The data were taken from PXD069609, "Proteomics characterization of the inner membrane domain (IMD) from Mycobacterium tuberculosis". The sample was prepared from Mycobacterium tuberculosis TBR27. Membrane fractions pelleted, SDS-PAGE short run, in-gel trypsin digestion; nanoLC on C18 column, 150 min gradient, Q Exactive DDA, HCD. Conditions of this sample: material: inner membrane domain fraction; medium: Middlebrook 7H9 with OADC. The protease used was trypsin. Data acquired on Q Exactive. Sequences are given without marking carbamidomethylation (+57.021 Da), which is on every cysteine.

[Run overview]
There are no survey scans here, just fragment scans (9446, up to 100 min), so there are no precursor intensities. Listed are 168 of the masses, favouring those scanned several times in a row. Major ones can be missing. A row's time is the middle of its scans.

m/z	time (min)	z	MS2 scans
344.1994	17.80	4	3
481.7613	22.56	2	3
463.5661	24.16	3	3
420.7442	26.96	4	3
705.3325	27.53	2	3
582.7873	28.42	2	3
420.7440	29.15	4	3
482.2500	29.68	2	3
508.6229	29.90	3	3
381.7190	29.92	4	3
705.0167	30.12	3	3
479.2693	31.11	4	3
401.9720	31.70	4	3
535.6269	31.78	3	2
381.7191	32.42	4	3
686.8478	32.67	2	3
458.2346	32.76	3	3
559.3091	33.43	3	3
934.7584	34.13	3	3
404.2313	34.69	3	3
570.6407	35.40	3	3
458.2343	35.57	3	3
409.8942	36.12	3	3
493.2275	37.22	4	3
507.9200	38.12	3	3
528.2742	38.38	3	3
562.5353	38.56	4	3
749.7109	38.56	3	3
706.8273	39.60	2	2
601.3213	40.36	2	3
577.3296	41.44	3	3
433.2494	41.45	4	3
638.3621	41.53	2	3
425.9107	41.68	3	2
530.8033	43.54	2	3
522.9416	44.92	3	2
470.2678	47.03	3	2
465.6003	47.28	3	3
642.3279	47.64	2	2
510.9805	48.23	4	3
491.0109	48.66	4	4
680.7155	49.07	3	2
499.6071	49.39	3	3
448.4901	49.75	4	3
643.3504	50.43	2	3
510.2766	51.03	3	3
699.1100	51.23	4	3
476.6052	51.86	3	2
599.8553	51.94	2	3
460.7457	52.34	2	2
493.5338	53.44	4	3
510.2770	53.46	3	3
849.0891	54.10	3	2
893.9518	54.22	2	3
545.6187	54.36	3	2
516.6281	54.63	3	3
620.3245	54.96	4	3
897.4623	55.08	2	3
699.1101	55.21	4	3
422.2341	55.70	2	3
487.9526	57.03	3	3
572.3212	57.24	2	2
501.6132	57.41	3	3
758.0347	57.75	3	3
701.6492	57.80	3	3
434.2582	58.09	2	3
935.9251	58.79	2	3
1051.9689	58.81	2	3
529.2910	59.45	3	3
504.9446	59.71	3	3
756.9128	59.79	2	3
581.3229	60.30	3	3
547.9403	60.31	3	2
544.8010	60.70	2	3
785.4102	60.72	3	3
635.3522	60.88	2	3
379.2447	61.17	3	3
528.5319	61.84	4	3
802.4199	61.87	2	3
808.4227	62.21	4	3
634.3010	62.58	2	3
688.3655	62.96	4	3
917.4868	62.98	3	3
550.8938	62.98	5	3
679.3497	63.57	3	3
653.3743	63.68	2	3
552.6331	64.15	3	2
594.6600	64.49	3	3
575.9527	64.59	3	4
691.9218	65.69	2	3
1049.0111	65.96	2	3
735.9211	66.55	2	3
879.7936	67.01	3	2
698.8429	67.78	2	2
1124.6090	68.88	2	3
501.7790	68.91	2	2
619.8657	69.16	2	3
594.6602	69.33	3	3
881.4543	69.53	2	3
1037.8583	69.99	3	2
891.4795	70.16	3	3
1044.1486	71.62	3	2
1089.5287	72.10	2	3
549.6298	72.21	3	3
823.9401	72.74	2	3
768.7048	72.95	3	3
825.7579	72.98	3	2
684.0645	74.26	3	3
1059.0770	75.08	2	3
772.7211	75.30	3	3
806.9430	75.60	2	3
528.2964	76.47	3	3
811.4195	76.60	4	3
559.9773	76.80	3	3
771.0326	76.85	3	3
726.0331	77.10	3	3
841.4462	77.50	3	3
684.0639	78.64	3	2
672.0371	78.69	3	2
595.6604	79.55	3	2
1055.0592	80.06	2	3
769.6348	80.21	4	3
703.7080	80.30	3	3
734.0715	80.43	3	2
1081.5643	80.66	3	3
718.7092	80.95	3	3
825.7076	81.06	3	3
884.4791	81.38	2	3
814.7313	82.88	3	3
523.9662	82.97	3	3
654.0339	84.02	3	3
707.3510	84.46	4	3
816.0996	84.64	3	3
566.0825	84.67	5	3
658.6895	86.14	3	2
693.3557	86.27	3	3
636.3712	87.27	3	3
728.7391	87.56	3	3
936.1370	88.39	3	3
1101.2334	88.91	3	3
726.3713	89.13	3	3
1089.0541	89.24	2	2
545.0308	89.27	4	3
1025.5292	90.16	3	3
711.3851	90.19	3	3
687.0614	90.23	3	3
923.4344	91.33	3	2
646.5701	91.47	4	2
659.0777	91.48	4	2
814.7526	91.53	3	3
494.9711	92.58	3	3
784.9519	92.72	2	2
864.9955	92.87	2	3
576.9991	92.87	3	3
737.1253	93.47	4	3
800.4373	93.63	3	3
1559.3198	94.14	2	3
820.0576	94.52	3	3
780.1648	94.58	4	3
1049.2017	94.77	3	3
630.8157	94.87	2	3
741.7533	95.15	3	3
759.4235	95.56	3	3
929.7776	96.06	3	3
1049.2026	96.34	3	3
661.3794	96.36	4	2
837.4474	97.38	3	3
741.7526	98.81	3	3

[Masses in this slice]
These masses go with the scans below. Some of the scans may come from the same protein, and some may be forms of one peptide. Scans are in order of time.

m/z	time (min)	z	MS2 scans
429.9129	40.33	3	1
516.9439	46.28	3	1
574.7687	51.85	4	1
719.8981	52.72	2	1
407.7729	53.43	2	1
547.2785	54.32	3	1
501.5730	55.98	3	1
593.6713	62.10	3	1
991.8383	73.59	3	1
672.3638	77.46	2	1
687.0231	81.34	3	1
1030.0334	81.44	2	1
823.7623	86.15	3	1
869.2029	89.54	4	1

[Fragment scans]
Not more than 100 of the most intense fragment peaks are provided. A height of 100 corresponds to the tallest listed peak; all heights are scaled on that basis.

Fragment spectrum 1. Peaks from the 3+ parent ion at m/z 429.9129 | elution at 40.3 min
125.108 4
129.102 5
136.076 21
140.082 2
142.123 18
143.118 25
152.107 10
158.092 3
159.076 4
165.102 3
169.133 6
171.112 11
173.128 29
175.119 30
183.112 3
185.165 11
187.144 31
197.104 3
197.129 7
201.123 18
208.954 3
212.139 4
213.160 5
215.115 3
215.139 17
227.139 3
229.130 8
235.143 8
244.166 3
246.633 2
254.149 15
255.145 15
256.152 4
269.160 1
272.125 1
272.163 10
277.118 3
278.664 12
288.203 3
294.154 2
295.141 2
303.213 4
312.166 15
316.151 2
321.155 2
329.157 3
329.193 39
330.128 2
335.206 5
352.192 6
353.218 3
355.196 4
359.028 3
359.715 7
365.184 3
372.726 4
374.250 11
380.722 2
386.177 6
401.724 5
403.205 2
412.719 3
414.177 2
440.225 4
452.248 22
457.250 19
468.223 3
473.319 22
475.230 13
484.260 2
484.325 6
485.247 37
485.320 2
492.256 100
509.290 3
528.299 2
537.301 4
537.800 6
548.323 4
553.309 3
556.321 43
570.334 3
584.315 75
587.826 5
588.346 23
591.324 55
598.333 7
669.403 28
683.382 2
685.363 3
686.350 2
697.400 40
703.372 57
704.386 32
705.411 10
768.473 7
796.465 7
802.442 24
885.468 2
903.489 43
Peak labels:
y1-NH3 158.092
y1 175.119
a2 187.144
b2-H2O 197.129
b2 215.139
a3 244.166
b3-H2O 254.149
b3 272.163
y2 303.213
internal-TVD 316.151
internal-VDD 330.128
y6++ 352.192
y3 374.250
y7++ 401.724
y8++ 452.248
y4 473.319
y10-H2O++ 528.299
y10++ 537.301
y5-H2O 570.334
y11++ 587.826
y5 588.346
y6-H2O 685.363
y6-NH3 686.350
y6 703.372
y6 isotope 704.386
y7 802.442
y8 903.489
Top hit: LTGITVDDVAKR - 0.99
From: Probable glycine dehydrogenase (decarboxylating) (gcvP, P9WN53)

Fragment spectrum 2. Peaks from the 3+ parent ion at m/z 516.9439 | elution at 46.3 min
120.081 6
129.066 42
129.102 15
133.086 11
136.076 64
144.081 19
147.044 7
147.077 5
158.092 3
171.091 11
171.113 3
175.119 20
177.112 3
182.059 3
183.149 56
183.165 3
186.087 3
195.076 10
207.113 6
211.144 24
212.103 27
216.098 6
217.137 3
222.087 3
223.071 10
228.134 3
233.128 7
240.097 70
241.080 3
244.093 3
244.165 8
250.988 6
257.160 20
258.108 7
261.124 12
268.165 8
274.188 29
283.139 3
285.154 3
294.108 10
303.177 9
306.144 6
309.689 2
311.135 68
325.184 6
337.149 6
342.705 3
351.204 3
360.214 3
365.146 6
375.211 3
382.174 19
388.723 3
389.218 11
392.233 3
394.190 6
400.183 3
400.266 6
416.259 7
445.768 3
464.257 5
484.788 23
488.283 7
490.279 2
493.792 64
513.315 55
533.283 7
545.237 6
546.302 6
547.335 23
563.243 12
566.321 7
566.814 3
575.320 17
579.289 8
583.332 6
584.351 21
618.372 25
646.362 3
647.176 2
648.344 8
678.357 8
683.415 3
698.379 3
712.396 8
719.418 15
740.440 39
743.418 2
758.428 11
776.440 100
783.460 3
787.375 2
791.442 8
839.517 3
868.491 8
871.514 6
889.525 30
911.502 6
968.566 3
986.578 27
Peak labels:
immonium F 120.081
y1-H2O 129.102
immonium Y 136.076
internal-LG 171.113
internal-PL-CO 183.149
internal-PL 211.144
internal-YP-CO 233.128
b2-H2O 240.097
b2-NH3 241.080
y2 244.165
b2 258.108
internal-YP 261.124
internal-PLG 268.165
internal-AAY 306.144
y5++ 309.689
b3-H2O 311.135
y6++ 360.214
internal-AFR 375.211
b4-H2O 382.174
y7++ 388.723
b4 400.183
y3 400.266
y9-H2O++ 484.788
y9++ 493.792
b5-H2O 545.237
y4 547.335
b5 563.243
y10-H2O++ 566.321
y10-NH3++ 566.814
y10++ 575.320
y5 618.372
y12++ 646.362
y6 719.418
y7-H2O 758.428
y7 776.440
y8-H2O 871.514
y8 889.525
y9-H2O 968.566
y9 986.578
Top hit: EQAAYPLGTAFRPK - 0.99
From: Probable glycine dehydrogenase (decarboxylating) (gcvP, P9WN53)
Apparently also in the isolation window: NEIVDAAFR, charge 2, m/z 517.77; its peaks: y1 175.119, b2 244.093, y4 464.257, y5 579.289, y6 678.357, y7 791.442

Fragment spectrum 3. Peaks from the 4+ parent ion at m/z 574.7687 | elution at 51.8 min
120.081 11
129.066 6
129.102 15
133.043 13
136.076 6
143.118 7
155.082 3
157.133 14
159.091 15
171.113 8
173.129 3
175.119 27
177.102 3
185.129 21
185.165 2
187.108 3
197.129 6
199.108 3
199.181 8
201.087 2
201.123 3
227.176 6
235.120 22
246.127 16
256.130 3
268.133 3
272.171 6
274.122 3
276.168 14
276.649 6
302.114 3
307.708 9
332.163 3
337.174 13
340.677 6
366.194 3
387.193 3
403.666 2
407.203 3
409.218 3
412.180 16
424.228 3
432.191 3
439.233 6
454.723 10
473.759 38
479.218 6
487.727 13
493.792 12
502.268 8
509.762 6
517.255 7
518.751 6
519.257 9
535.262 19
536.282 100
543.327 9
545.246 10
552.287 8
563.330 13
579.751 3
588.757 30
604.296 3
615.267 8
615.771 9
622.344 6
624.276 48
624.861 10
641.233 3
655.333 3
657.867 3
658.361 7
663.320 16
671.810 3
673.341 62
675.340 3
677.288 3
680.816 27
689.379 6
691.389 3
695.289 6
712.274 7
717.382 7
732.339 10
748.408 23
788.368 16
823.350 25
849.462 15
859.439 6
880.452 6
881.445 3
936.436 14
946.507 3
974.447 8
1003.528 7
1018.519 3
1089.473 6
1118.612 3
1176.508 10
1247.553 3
Peak labels:
b2 129.066
immonium C(cam) 133.043
immonium Y 136.076
internal-LA-CO 157.133
immonium W 159.091
y1 175.119
internal-LA 185.129
internal-LL-CO 199.181
internal-LL 227.176
internal-PH 235.120
internal-CL-CO 246.127
b6++ 268.133
internal-CL 274.122
y2 276.168
internal-DW 302.114
b7++ 332.163
y5++ 337.174
internal-LASD 387.193
b8-NH3++ 403.666
internal-APHT 407.203
b8++ 412.180
y3 439.233
y7-NH3++ 479.218
y7++ 487.727
b6-H2O 517.255
y4-NH3 519.257
b6 535.262
y4 536.282
y8++ 545.246
y9-H2O++ 579.751
y9++ 588.757
b12++ 604.296
y10-H2O++ 615.267
y10-H2O++ isotope 615.771
y10++ 624.276
y5-H2O 655.333
b7 663.320
y11-H2O++ 671.810
y5 673.341
y11++ 680.816
internal-PHTAQC 695.289
y6 788.368
b8 823.350
b9 936.436
y7 974.447
y8 1089.473
y9 1176.508
y10 1247.553
Top hit: GAPHTAQCLLASDWDHPYTR - 0.99
From: Probable glycine dehydrogenase (decarboxylating) (gcvP, P9WN53)

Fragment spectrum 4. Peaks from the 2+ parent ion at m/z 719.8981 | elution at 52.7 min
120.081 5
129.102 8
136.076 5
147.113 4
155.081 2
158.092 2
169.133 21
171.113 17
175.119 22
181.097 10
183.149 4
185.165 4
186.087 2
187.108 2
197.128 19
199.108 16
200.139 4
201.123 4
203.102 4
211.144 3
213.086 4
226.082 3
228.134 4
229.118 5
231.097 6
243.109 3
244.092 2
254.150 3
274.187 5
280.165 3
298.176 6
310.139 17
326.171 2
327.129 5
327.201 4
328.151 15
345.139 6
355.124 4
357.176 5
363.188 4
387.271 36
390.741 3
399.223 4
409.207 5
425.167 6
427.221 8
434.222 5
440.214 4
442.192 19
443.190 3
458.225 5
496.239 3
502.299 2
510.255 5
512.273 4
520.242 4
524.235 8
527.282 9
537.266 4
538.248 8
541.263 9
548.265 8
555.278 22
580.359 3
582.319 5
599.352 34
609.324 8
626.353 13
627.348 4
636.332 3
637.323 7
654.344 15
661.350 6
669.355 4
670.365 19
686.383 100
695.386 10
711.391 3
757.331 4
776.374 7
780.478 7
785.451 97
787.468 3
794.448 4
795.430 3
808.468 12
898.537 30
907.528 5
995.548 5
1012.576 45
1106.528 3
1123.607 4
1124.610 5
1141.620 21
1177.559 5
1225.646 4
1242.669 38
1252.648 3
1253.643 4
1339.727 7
Peak labels:
y1-NH3 158.092
a2 169.133
internal-PT-CO 171.113
y1 175.119
internal-PT-H2O 181.097
internal-VS 187.108
b2 197.128
internal-PT 199.108
internal-NL-CO 200.139
internal-TE-CO 203.102
internal-PD 213.086
internal-EN-H2O 226.082
internal-NL 228.134
internal-TE 231.097
internal-EN 244.092
y2 274.187
b3-H2O 280.165
b3 298.176
internal-PTE-H2O 310.139
internal-PDL 326.171
internal-TEN-H2O 327.129
internal-NLV 327.201
internal-PTE 328.151
internal-TEN 345.139
internal-ENL 357.176
y3 387.271
a4 399.223
b4-H2O 409.207
b4 427.221
internal-PTEN 442.192
internal-PTEN isotope 443.190
internal-TENL 458.225
y4 502.299
b5-NH3 524.235
b5 541.263
internal-PTENL 555.278
y5-NH3 582.319
y5 599.352
a6 626.353
a6 isotope 627.348
b6-H2O 636.332
b6-NH3 637.323
b6 654.344
y6-NH3 669.355
y12++ 670.365
y6 686.383
p-NH3++ 711.391
y7 785.451
y8 898.537
y9-NH3 995.548
y9 1012.576
y10-H2O 1123.607
y10-H2O isotope 1124.610
y10 1141.620
y11-NH3 1225.646
y11 1242.669
y12 1339.727
Top hit: VPTENLVSPDLVR - 0.99
From: Conserved hypothetical alanine rich protein (Rv2681, I6XF17)
Apparently also in the isolation window: IDGRPVGIVANQPTHFAGCLDINASEK, charge 4, m/z 720.62; its peaks: y1 147.113, b2 229.118, y3 363.188, y4 434.222, y5 548.265, y6 661.350, b7 695.386, y7 776.374, b8 808.468, b9 907.528, y10 1106.528, y11 1177.559

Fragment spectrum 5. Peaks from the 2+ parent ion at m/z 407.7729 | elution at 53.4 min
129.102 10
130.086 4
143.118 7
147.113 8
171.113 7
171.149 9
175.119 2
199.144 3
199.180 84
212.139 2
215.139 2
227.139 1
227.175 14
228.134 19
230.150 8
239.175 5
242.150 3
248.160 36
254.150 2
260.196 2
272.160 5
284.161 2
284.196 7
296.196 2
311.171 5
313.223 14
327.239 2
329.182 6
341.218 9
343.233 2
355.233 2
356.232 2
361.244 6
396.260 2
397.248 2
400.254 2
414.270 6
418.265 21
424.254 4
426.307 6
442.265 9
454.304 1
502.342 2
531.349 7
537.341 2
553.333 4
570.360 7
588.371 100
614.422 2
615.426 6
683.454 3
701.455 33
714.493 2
Peak labels:
y1-H2O 129.102
y1-NH3 130.086
internal-LG-CO 143.118
y1 147.113
internal-LG 171.113
a2 199.180
internal-LT 215.139
b2 227.175
internal-GLG 228.134
y2-H2O 230.150
y2 248.160
internal-GLT-H2O 254.150
internal-GLT 272.160
b3 284.196
internal-LGLG 341.218
y3-H2O 343.233
y3 361.244
y4-H2O 400.254
y4 418.265
a5 426.307
b5 454.304
y5 531.349
y6-H2O 570.360
y6 588.371
y7 701.455
Top hit: LLGLGLTK - 0.99
From: Conserved hypothetical alanine rich protein (Rv2681, I6XF17)

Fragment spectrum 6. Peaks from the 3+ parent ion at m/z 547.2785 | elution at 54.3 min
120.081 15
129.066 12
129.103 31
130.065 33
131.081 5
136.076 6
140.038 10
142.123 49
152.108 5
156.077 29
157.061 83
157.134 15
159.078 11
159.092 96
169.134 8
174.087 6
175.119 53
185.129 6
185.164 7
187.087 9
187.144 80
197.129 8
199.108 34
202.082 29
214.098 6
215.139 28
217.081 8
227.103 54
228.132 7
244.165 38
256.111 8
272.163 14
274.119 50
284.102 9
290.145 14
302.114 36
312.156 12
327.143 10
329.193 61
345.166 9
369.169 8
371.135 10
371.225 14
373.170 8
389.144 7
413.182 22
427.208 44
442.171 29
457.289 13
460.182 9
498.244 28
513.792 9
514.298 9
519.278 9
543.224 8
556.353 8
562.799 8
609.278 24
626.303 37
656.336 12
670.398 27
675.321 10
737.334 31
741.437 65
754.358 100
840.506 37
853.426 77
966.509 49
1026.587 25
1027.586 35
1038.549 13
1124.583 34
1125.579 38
Peak labels:
internal-SA-CO 131.081
internal-AL-CO 157.134
internal-SA 159.078
immonium W 159.092
y1 175.119
internal-AL 185.129
a2 187.144
b2-H2O 197.129
b2 215.139
internal-TD 217.081
internal-VQ 228.132
internal-WS-H2O 256.111
internal-SAL 272.163
internal-WS 274.119
y2 290.145
internal-DW 302.114
b3-H2O 312.156
y6-NH3++ 369.169
internal-DWS-H2O 371.135
internal-SALV 371.225
internal-DWS 389.144
y3 427.208
internal-DWSA 460.182
y4 498.244
y9++ 519.278
y10++ 562.799
y5-NH3 609.278
y5 626.303
y6-NH3 737.334
y6 754.358
y7 853.426
y8 966.509
y10 1124.583
b10-NH3 1125.579
Top hit: ITDWSALVQQAHDR - 0.99
From: Probable glycine dehydrogenase (decarboxylating) (gcvP, P9WN53)

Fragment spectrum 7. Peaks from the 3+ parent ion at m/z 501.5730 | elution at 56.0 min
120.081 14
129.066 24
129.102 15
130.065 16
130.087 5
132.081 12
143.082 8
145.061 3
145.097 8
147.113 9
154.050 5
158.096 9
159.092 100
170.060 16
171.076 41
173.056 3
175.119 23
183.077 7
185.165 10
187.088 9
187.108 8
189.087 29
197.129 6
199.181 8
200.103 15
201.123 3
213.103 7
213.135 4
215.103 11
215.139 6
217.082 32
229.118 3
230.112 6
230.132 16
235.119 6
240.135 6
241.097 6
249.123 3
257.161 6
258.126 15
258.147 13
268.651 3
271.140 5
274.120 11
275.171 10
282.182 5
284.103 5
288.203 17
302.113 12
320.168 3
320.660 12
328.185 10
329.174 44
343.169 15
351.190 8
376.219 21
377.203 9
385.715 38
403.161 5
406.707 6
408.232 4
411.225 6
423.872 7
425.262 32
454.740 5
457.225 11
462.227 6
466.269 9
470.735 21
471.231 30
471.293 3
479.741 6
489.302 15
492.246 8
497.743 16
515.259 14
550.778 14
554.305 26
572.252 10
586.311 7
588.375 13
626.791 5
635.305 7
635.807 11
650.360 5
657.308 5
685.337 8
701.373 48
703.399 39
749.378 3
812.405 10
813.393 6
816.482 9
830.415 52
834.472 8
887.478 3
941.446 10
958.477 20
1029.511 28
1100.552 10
Peak labels:
immonium F 120.081
internal-AA 143.082
immonium W 159.092
y1 175.119
a2 189.087
internal-AQ 200.103
y3++ 213.135
b2 217.082
internal-WA-CO 230.132
internal-WA 258.126
y4-H2O++ 268.651
internal-AAQ 271.140
internal-DW-CO 274.120
y2 288.203
internal-DW 302.113
y5++ 351.190
b3 403.161
y6-H2O++ 406.707
y3-NH3 408.232
y3 425.262
internal-WAAQ 457.225
y7-H2O++ 470.735
y7-NH3++ 471.231
y7++ 479.741
y8++ 515.259
y9++ 550.778
y4 554.305
y10-NH3++ 635.305
y5 701.373
y6-H2O 812.405
y6-NH3 813.393
y6 830.415
y7-NH3 941.446
y7 958.477
y8 1029.511
y9 1100.552
Top hit: TDWAAQEFEHLR - 0.99
From: Conserved hypothetical alanine rich protein (Rv2681, I6XF17)

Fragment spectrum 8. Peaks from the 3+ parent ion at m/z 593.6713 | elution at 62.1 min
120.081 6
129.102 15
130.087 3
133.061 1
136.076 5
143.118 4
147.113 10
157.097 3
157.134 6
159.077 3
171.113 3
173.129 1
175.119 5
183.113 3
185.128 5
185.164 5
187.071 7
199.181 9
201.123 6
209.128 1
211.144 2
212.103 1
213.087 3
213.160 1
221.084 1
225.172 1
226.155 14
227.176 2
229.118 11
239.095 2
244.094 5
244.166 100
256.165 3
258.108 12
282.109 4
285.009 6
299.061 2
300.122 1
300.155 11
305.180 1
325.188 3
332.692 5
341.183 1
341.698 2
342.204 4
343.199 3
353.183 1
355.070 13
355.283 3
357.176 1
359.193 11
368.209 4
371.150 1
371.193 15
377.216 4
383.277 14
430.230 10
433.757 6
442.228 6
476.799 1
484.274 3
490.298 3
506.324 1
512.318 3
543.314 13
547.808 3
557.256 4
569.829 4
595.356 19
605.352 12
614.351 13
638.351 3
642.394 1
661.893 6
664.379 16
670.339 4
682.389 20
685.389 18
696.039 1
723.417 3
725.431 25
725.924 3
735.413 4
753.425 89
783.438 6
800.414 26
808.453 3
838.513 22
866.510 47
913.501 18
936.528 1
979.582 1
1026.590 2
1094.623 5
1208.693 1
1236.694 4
Peak labels:
y1-H2O 129.102
y1-NH3 130.087
y1 147.113
internal-AI-CO 157.134
internal-SA 159.077
internal-AI 185.128
internal-DA 187.071
internal-IL-CO 199.181
internal-ID-CO 201.123
internal-LP 211.144
internal-PD 213.087
y2-H2O 226.155
internal-IL 227.176
internal-ID 229.118
y2 244.166
internal-AAI 256.165
internal-DAA 258.108
internal-PDS-H2O 282.109
internal-PDS 300.122
internal-IDA 300.155
b6-H2O++ 332.692
y3-H2O 341.183
b6++ 341.698
internal-IID 342.204
y7++ 343.199
a3 355.283
y3 359.193
b7-H2O++ 368.209
internal-PDSA 371.150
internal-IDAA 371.193
b7++ 377.216
b3 383.277
y4 430.230
b8++ 433.757
b9++ 490.298
y5 543.314
b5 595.356
y6 614.351
b6-H2O 664.379
b6 682.389
y7 685.389
a7 725.431
b7-H2O 735.413
b7 753.425
y8 800.414
a8 838.513
b8 866.510
y9 913.501
y10 1026.590
b10 1094.623
a12 1208.693
b12 1236.694
Top hit: RILPDSAIIDAAIADPK - 0.99
From: Conserved hypothetical alanine rich protein (Rv2681, I6XF17)

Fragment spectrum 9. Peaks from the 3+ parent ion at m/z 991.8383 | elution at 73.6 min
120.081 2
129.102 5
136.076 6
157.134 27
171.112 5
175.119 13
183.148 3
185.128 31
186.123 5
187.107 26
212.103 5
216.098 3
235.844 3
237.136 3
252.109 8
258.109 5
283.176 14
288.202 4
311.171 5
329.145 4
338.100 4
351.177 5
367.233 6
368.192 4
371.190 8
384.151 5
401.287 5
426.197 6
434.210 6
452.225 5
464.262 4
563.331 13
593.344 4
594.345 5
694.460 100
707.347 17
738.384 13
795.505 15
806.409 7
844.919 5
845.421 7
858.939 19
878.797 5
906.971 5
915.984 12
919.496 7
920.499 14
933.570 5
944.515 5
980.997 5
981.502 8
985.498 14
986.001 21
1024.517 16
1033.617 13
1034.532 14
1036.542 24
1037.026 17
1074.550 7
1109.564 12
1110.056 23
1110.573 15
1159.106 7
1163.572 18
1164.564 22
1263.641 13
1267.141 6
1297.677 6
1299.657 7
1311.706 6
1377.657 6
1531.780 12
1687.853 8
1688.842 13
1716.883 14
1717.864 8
Peak labels:
immonium Y 136.076
a2 157.134
internal-VA 171.112
y1 175.119
b2 185.128
internal-VS 187.107
internal-NT 216.098
internal-ADA 258.109
y2 288.202
b4 371.190
internal-GYY 384.151
y3 401.287
y6 694.460
b8-H2O 738.384
y7 795.505
y15++ 858.939
y16-NH3++ 906.971
y17++ 980.997
y17++ isotope 981.502
y18++ 1024.517
y9 1033.617
y20++ 1109.564
y20++ isotope 1110.056
y20++ 2nd isotope 1110.573
y21++ 1159.106
y11 1311.706
y13 1531.780
y15 1716.883
y15 isotope 1717.864
Top hit: ALADANTVAVSMIGQGYYDTHTPPVLLR - 0.99
From: Probable glycine dehydrogenase (decarboxylating) (gcvP, P9WN53)

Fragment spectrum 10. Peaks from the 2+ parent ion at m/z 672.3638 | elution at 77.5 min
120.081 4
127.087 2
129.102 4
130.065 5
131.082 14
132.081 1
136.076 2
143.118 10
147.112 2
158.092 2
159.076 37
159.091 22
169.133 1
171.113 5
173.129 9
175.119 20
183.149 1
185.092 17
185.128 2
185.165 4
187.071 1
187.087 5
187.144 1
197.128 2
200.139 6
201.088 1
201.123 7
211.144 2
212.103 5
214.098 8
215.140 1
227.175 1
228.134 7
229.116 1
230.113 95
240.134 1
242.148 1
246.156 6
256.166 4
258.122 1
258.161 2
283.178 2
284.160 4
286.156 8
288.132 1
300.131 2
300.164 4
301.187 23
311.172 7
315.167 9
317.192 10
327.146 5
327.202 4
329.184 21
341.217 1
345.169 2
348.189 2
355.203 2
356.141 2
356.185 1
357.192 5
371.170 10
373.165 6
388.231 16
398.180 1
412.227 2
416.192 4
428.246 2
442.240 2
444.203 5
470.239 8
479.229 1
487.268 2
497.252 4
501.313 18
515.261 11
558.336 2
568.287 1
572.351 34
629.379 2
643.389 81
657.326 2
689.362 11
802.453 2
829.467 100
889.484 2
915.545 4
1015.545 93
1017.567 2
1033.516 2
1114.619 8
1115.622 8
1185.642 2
Peak labels:
a2 131.082
internal-AV-CO 143.118
y1-NH3 158.092
b2 159.076
immonium W 159.091
internal-AV 171.113
y1 175.119
internal-AL 185.128
b3-H2O 212.103
b3 230.113
internal-AAV 242.148
y2 246.156
internal-AAL 256.166
internal-WA 258.122
internal-VW-CO 258.161
internal-VW 286.156
y3-NH3 300.164
a4 301.187
b4-H2O 311.172
y3 317.192
internal-AALA 327.202
b4 329.184
internal-WW-CO 345.169
internal-AVW 357.192
internal-WW 373.165
y4 388.231
internal-WAAL 442.240
internal-WWA 444.203
a5 487.268
b5-H2O 497.252
y5 501.313
b5 515.261
y6 572.351
y7 643.389
y8 829.467
y9 1015.545
y10 1114.619
y10 isotope 1115.622
y11 1185.642
Top hit: SAAVWWAALAAAR - 0.99
From: Conserved hypothetical alanine rich protein (Rv2681, I6XF17)

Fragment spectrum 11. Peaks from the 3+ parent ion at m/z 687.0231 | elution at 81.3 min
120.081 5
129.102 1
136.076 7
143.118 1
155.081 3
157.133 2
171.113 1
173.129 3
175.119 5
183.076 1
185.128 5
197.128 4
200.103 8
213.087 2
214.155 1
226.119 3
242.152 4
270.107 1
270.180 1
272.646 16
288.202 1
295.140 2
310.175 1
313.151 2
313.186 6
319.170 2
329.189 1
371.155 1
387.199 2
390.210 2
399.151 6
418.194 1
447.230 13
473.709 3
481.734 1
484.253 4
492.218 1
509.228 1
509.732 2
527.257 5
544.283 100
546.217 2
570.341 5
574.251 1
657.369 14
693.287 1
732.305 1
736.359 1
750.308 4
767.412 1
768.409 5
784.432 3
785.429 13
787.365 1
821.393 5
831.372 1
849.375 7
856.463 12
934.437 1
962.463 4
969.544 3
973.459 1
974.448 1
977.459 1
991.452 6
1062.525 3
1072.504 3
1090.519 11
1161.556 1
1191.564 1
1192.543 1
Peak labels:
immonium F 120.081
internal-GL-CO 143.118
internal-PG 155.081
internal-IA-CO 157.133
internal-GL 171.113
y1 175.119
internal-IA 185.128
internal-AQ 200.103
internal-PD 213.087
a3 214.155
internal-PGA 226.119
b3 242.152
internal-PDG 270.107
internal-GVI 270.180
y6++ 272.646
internal-FF 295.140
internal-PGAS 313.151
internal-IAQ 313.186
y3 319.170
y7++ 329.189
y4 390.210
internal-PDGE 399.151
y5 447.230
y6-NH3 527.257
y6 544.283
internal-PDGEF 546.217
y7 657.369
internal-PDGEFF 693.287
y8-H2O 767.412
y8 785.429
b8 787.365
y9 856.463
b9 934.437
y10 969.544
b10 991.452
a11 1062.525
b11-H2O 1072.504
b11 1090.519
Top hit: AGLPDGEFFGVIAQLPGASGR - 0.99
From: Probable glycine dehydrogenase (decarboxylating) (gcvP, P9WN53)

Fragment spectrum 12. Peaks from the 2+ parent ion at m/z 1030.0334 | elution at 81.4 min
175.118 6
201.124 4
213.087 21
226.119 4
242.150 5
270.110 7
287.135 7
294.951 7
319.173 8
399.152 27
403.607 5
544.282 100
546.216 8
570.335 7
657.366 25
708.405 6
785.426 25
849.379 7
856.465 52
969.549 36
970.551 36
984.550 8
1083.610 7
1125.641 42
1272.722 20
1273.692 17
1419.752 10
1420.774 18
Same neutral mass as scan 11, in a different charge state and at about the same time. The peaks in common include scan 11's b3, y1, y3, y6, y7, y8, y9 and y10.
Peak labels:
y1 175.118
internal-PD 213.087
internal-PGA 226.119
b3 242.150
internal-PDG 270.110
y3 319.173
internal-PDGE 399.152
y6 544.282
internal-PDGEF 546.216
y7 657.366
y8 785.426
y9 856.465
y10 969.549
y10 isotope 970.551
y12 1125.641
y13 1272.722
y14 1419.752
Top hit: AGLPDGEFFGVIAQLPGASGR - 0.99
From: Probable glycine dehydrogenase (decarboxylating) (gcvP, P9WN53)

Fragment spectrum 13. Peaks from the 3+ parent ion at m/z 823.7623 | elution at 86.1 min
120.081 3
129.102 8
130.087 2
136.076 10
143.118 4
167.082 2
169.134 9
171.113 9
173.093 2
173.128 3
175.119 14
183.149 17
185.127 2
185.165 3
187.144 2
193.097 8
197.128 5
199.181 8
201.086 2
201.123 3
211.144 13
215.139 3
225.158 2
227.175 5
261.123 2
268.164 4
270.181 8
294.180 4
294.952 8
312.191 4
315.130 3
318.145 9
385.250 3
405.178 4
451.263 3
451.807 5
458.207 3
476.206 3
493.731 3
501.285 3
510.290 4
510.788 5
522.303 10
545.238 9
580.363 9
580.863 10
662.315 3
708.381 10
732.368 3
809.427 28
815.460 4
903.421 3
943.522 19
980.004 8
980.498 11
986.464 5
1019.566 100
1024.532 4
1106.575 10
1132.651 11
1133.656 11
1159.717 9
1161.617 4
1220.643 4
Peak labels:
immonium Y 136.076
internal-PV-CO 169.134
internal-SI-CO 173.128
y1 175.119
internal-LP-CO 183.149
internal-IT-CO 187.144
a2 193.097
internal-PV 197.128
internal-IL-CO 199.181
internal-SI 201.123
internal-LP 211.144
internal-IT 215.139
internal-IL 227.175
internal-YP 261.123
internal-PIT-H2O 294.180
internal-PIT 312.191
b3 318.145
internal-ASIL 385.250
internal-PYGS 405.178
y3 451.263
y8-H2O++ 501.285
y8++ 510.290
y4 522.303
b7 662.315
y5 708.381
internal-PITWAY 732.368
y6 809.427
y8 1019.566
y9 1132.651
y9 isotope 1133.656
Top hit: GYPVSSAPYGSASILPITWAYIR - 0.90
From: Probable glycine dehydrogenase (decarboxylating) (gcvP, P9WN53)

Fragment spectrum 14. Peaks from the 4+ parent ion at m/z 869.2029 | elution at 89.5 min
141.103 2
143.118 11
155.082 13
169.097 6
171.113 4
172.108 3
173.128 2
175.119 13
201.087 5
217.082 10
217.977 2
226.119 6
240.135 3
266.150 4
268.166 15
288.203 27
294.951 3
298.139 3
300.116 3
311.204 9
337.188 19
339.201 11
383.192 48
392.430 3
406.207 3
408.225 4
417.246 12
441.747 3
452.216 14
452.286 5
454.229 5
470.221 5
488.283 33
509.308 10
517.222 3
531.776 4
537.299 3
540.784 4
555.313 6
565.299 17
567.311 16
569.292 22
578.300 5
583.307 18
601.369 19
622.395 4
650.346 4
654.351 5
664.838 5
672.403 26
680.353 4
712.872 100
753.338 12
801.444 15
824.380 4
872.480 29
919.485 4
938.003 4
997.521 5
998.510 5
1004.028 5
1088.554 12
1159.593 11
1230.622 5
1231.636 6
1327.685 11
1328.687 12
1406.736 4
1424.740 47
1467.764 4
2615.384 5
Peak labels:
internal-PA-CO 141.103
a2 143.118
internal-PG 155.082
internal-PA 169.097
b2 171.113
y1 175.119
internal-EA 201.087
internal-DT 217.082
internal-PAG 226.119
internal-AAP 240.135
internal-PPA 266.150
b3 268.166
y2 288.203
a4 311.204
internal-PPAA 337.188
b4 339.201
internal-PGLD 383.192
y3 417.246
internal-PAGIL 452.286
internal-PGLDS 470.221
y4 488.283
b6 509.308
internal-PAGILD 567.311
internal-PGLDSL 583.307
y5 601.369
b7 622.395
y6 672.403
y14++ 712.872
y7 801.444
y8 872.480
y20++ 1004.028
y10 1088.554
y11 1159.593
y12 1230.622
y12 isotope 1231.636
y13 1327.685
y13 isotope 1328.687
y14-H2O 1406.736
y14 1424.740
b16 1467.764
Top hit: AVPAGILDTLTDTGAAPGLDSLPPAASEAEALAELR - 0.98
From: Probable glycine dehydrogenase (decarboxylating) (gcvP, P9WN53)

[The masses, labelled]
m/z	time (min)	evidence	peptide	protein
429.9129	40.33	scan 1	LTGITVDDVAKR	gcvP
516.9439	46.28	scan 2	EQAAYPLGTAFRPK	gcvP
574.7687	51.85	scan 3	GAPHTAQCLLASDWDHPYTR	gcvP
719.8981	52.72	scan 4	VPTENLVSPDLVR	Conserved hypothetical alanine rich protein (I6XF17)
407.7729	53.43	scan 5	LLGLGLTK	Conserved hypothetical alanine rich protein (I6XF17)
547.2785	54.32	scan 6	ITDWSALVQQAHDR	gcvP
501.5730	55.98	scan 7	TDWAAQEFEHLR	Conserved hypothetical alanine rich protein (I6XF17)
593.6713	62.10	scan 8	RILPDSAIIDAAIADPK	Conserved hypothetical alanine rich protein (I6XF17)
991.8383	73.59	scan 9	ALADANTVAVSMIGQGYYDTHTPPVLLR	gcvP
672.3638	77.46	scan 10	SAAVWWAALAAAR	Conserved hypothetical alanine rich protein (I6XF17)
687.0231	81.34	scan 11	AGLPDGEFFGVIAQLPGASGR	gcvP
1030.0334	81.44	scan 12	AGLPDGEFFGVIAQLPGASGR	gcvP
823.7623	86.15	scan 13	GYPVSSAPYGSASILPITWAYIR	gcvP
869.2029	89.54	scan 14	AVPAGILDTLTDTGAAPGLDSLPPAASEAEALAELR	gcvP

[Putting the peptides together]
- Scans 1, 2, 3, 6, 9, 11, 12, 13 and 14: 8 peptides of Probable glycine dehydrogenase (decarboxylating) (gcvP, P9WN53). These scans cover residues 38-101, 205-239, 730-752, 806-817 and 880-913 of its 941 residues.
- Scans 4, 5, 7, 8 and 10: 5 peptides of Conserved hypothetical alanine rich protein (Rv2681, I6XF17). These scans cover residues 156-163, 207-218, 272-288, 307-319 and 367-379 of its 438 residues.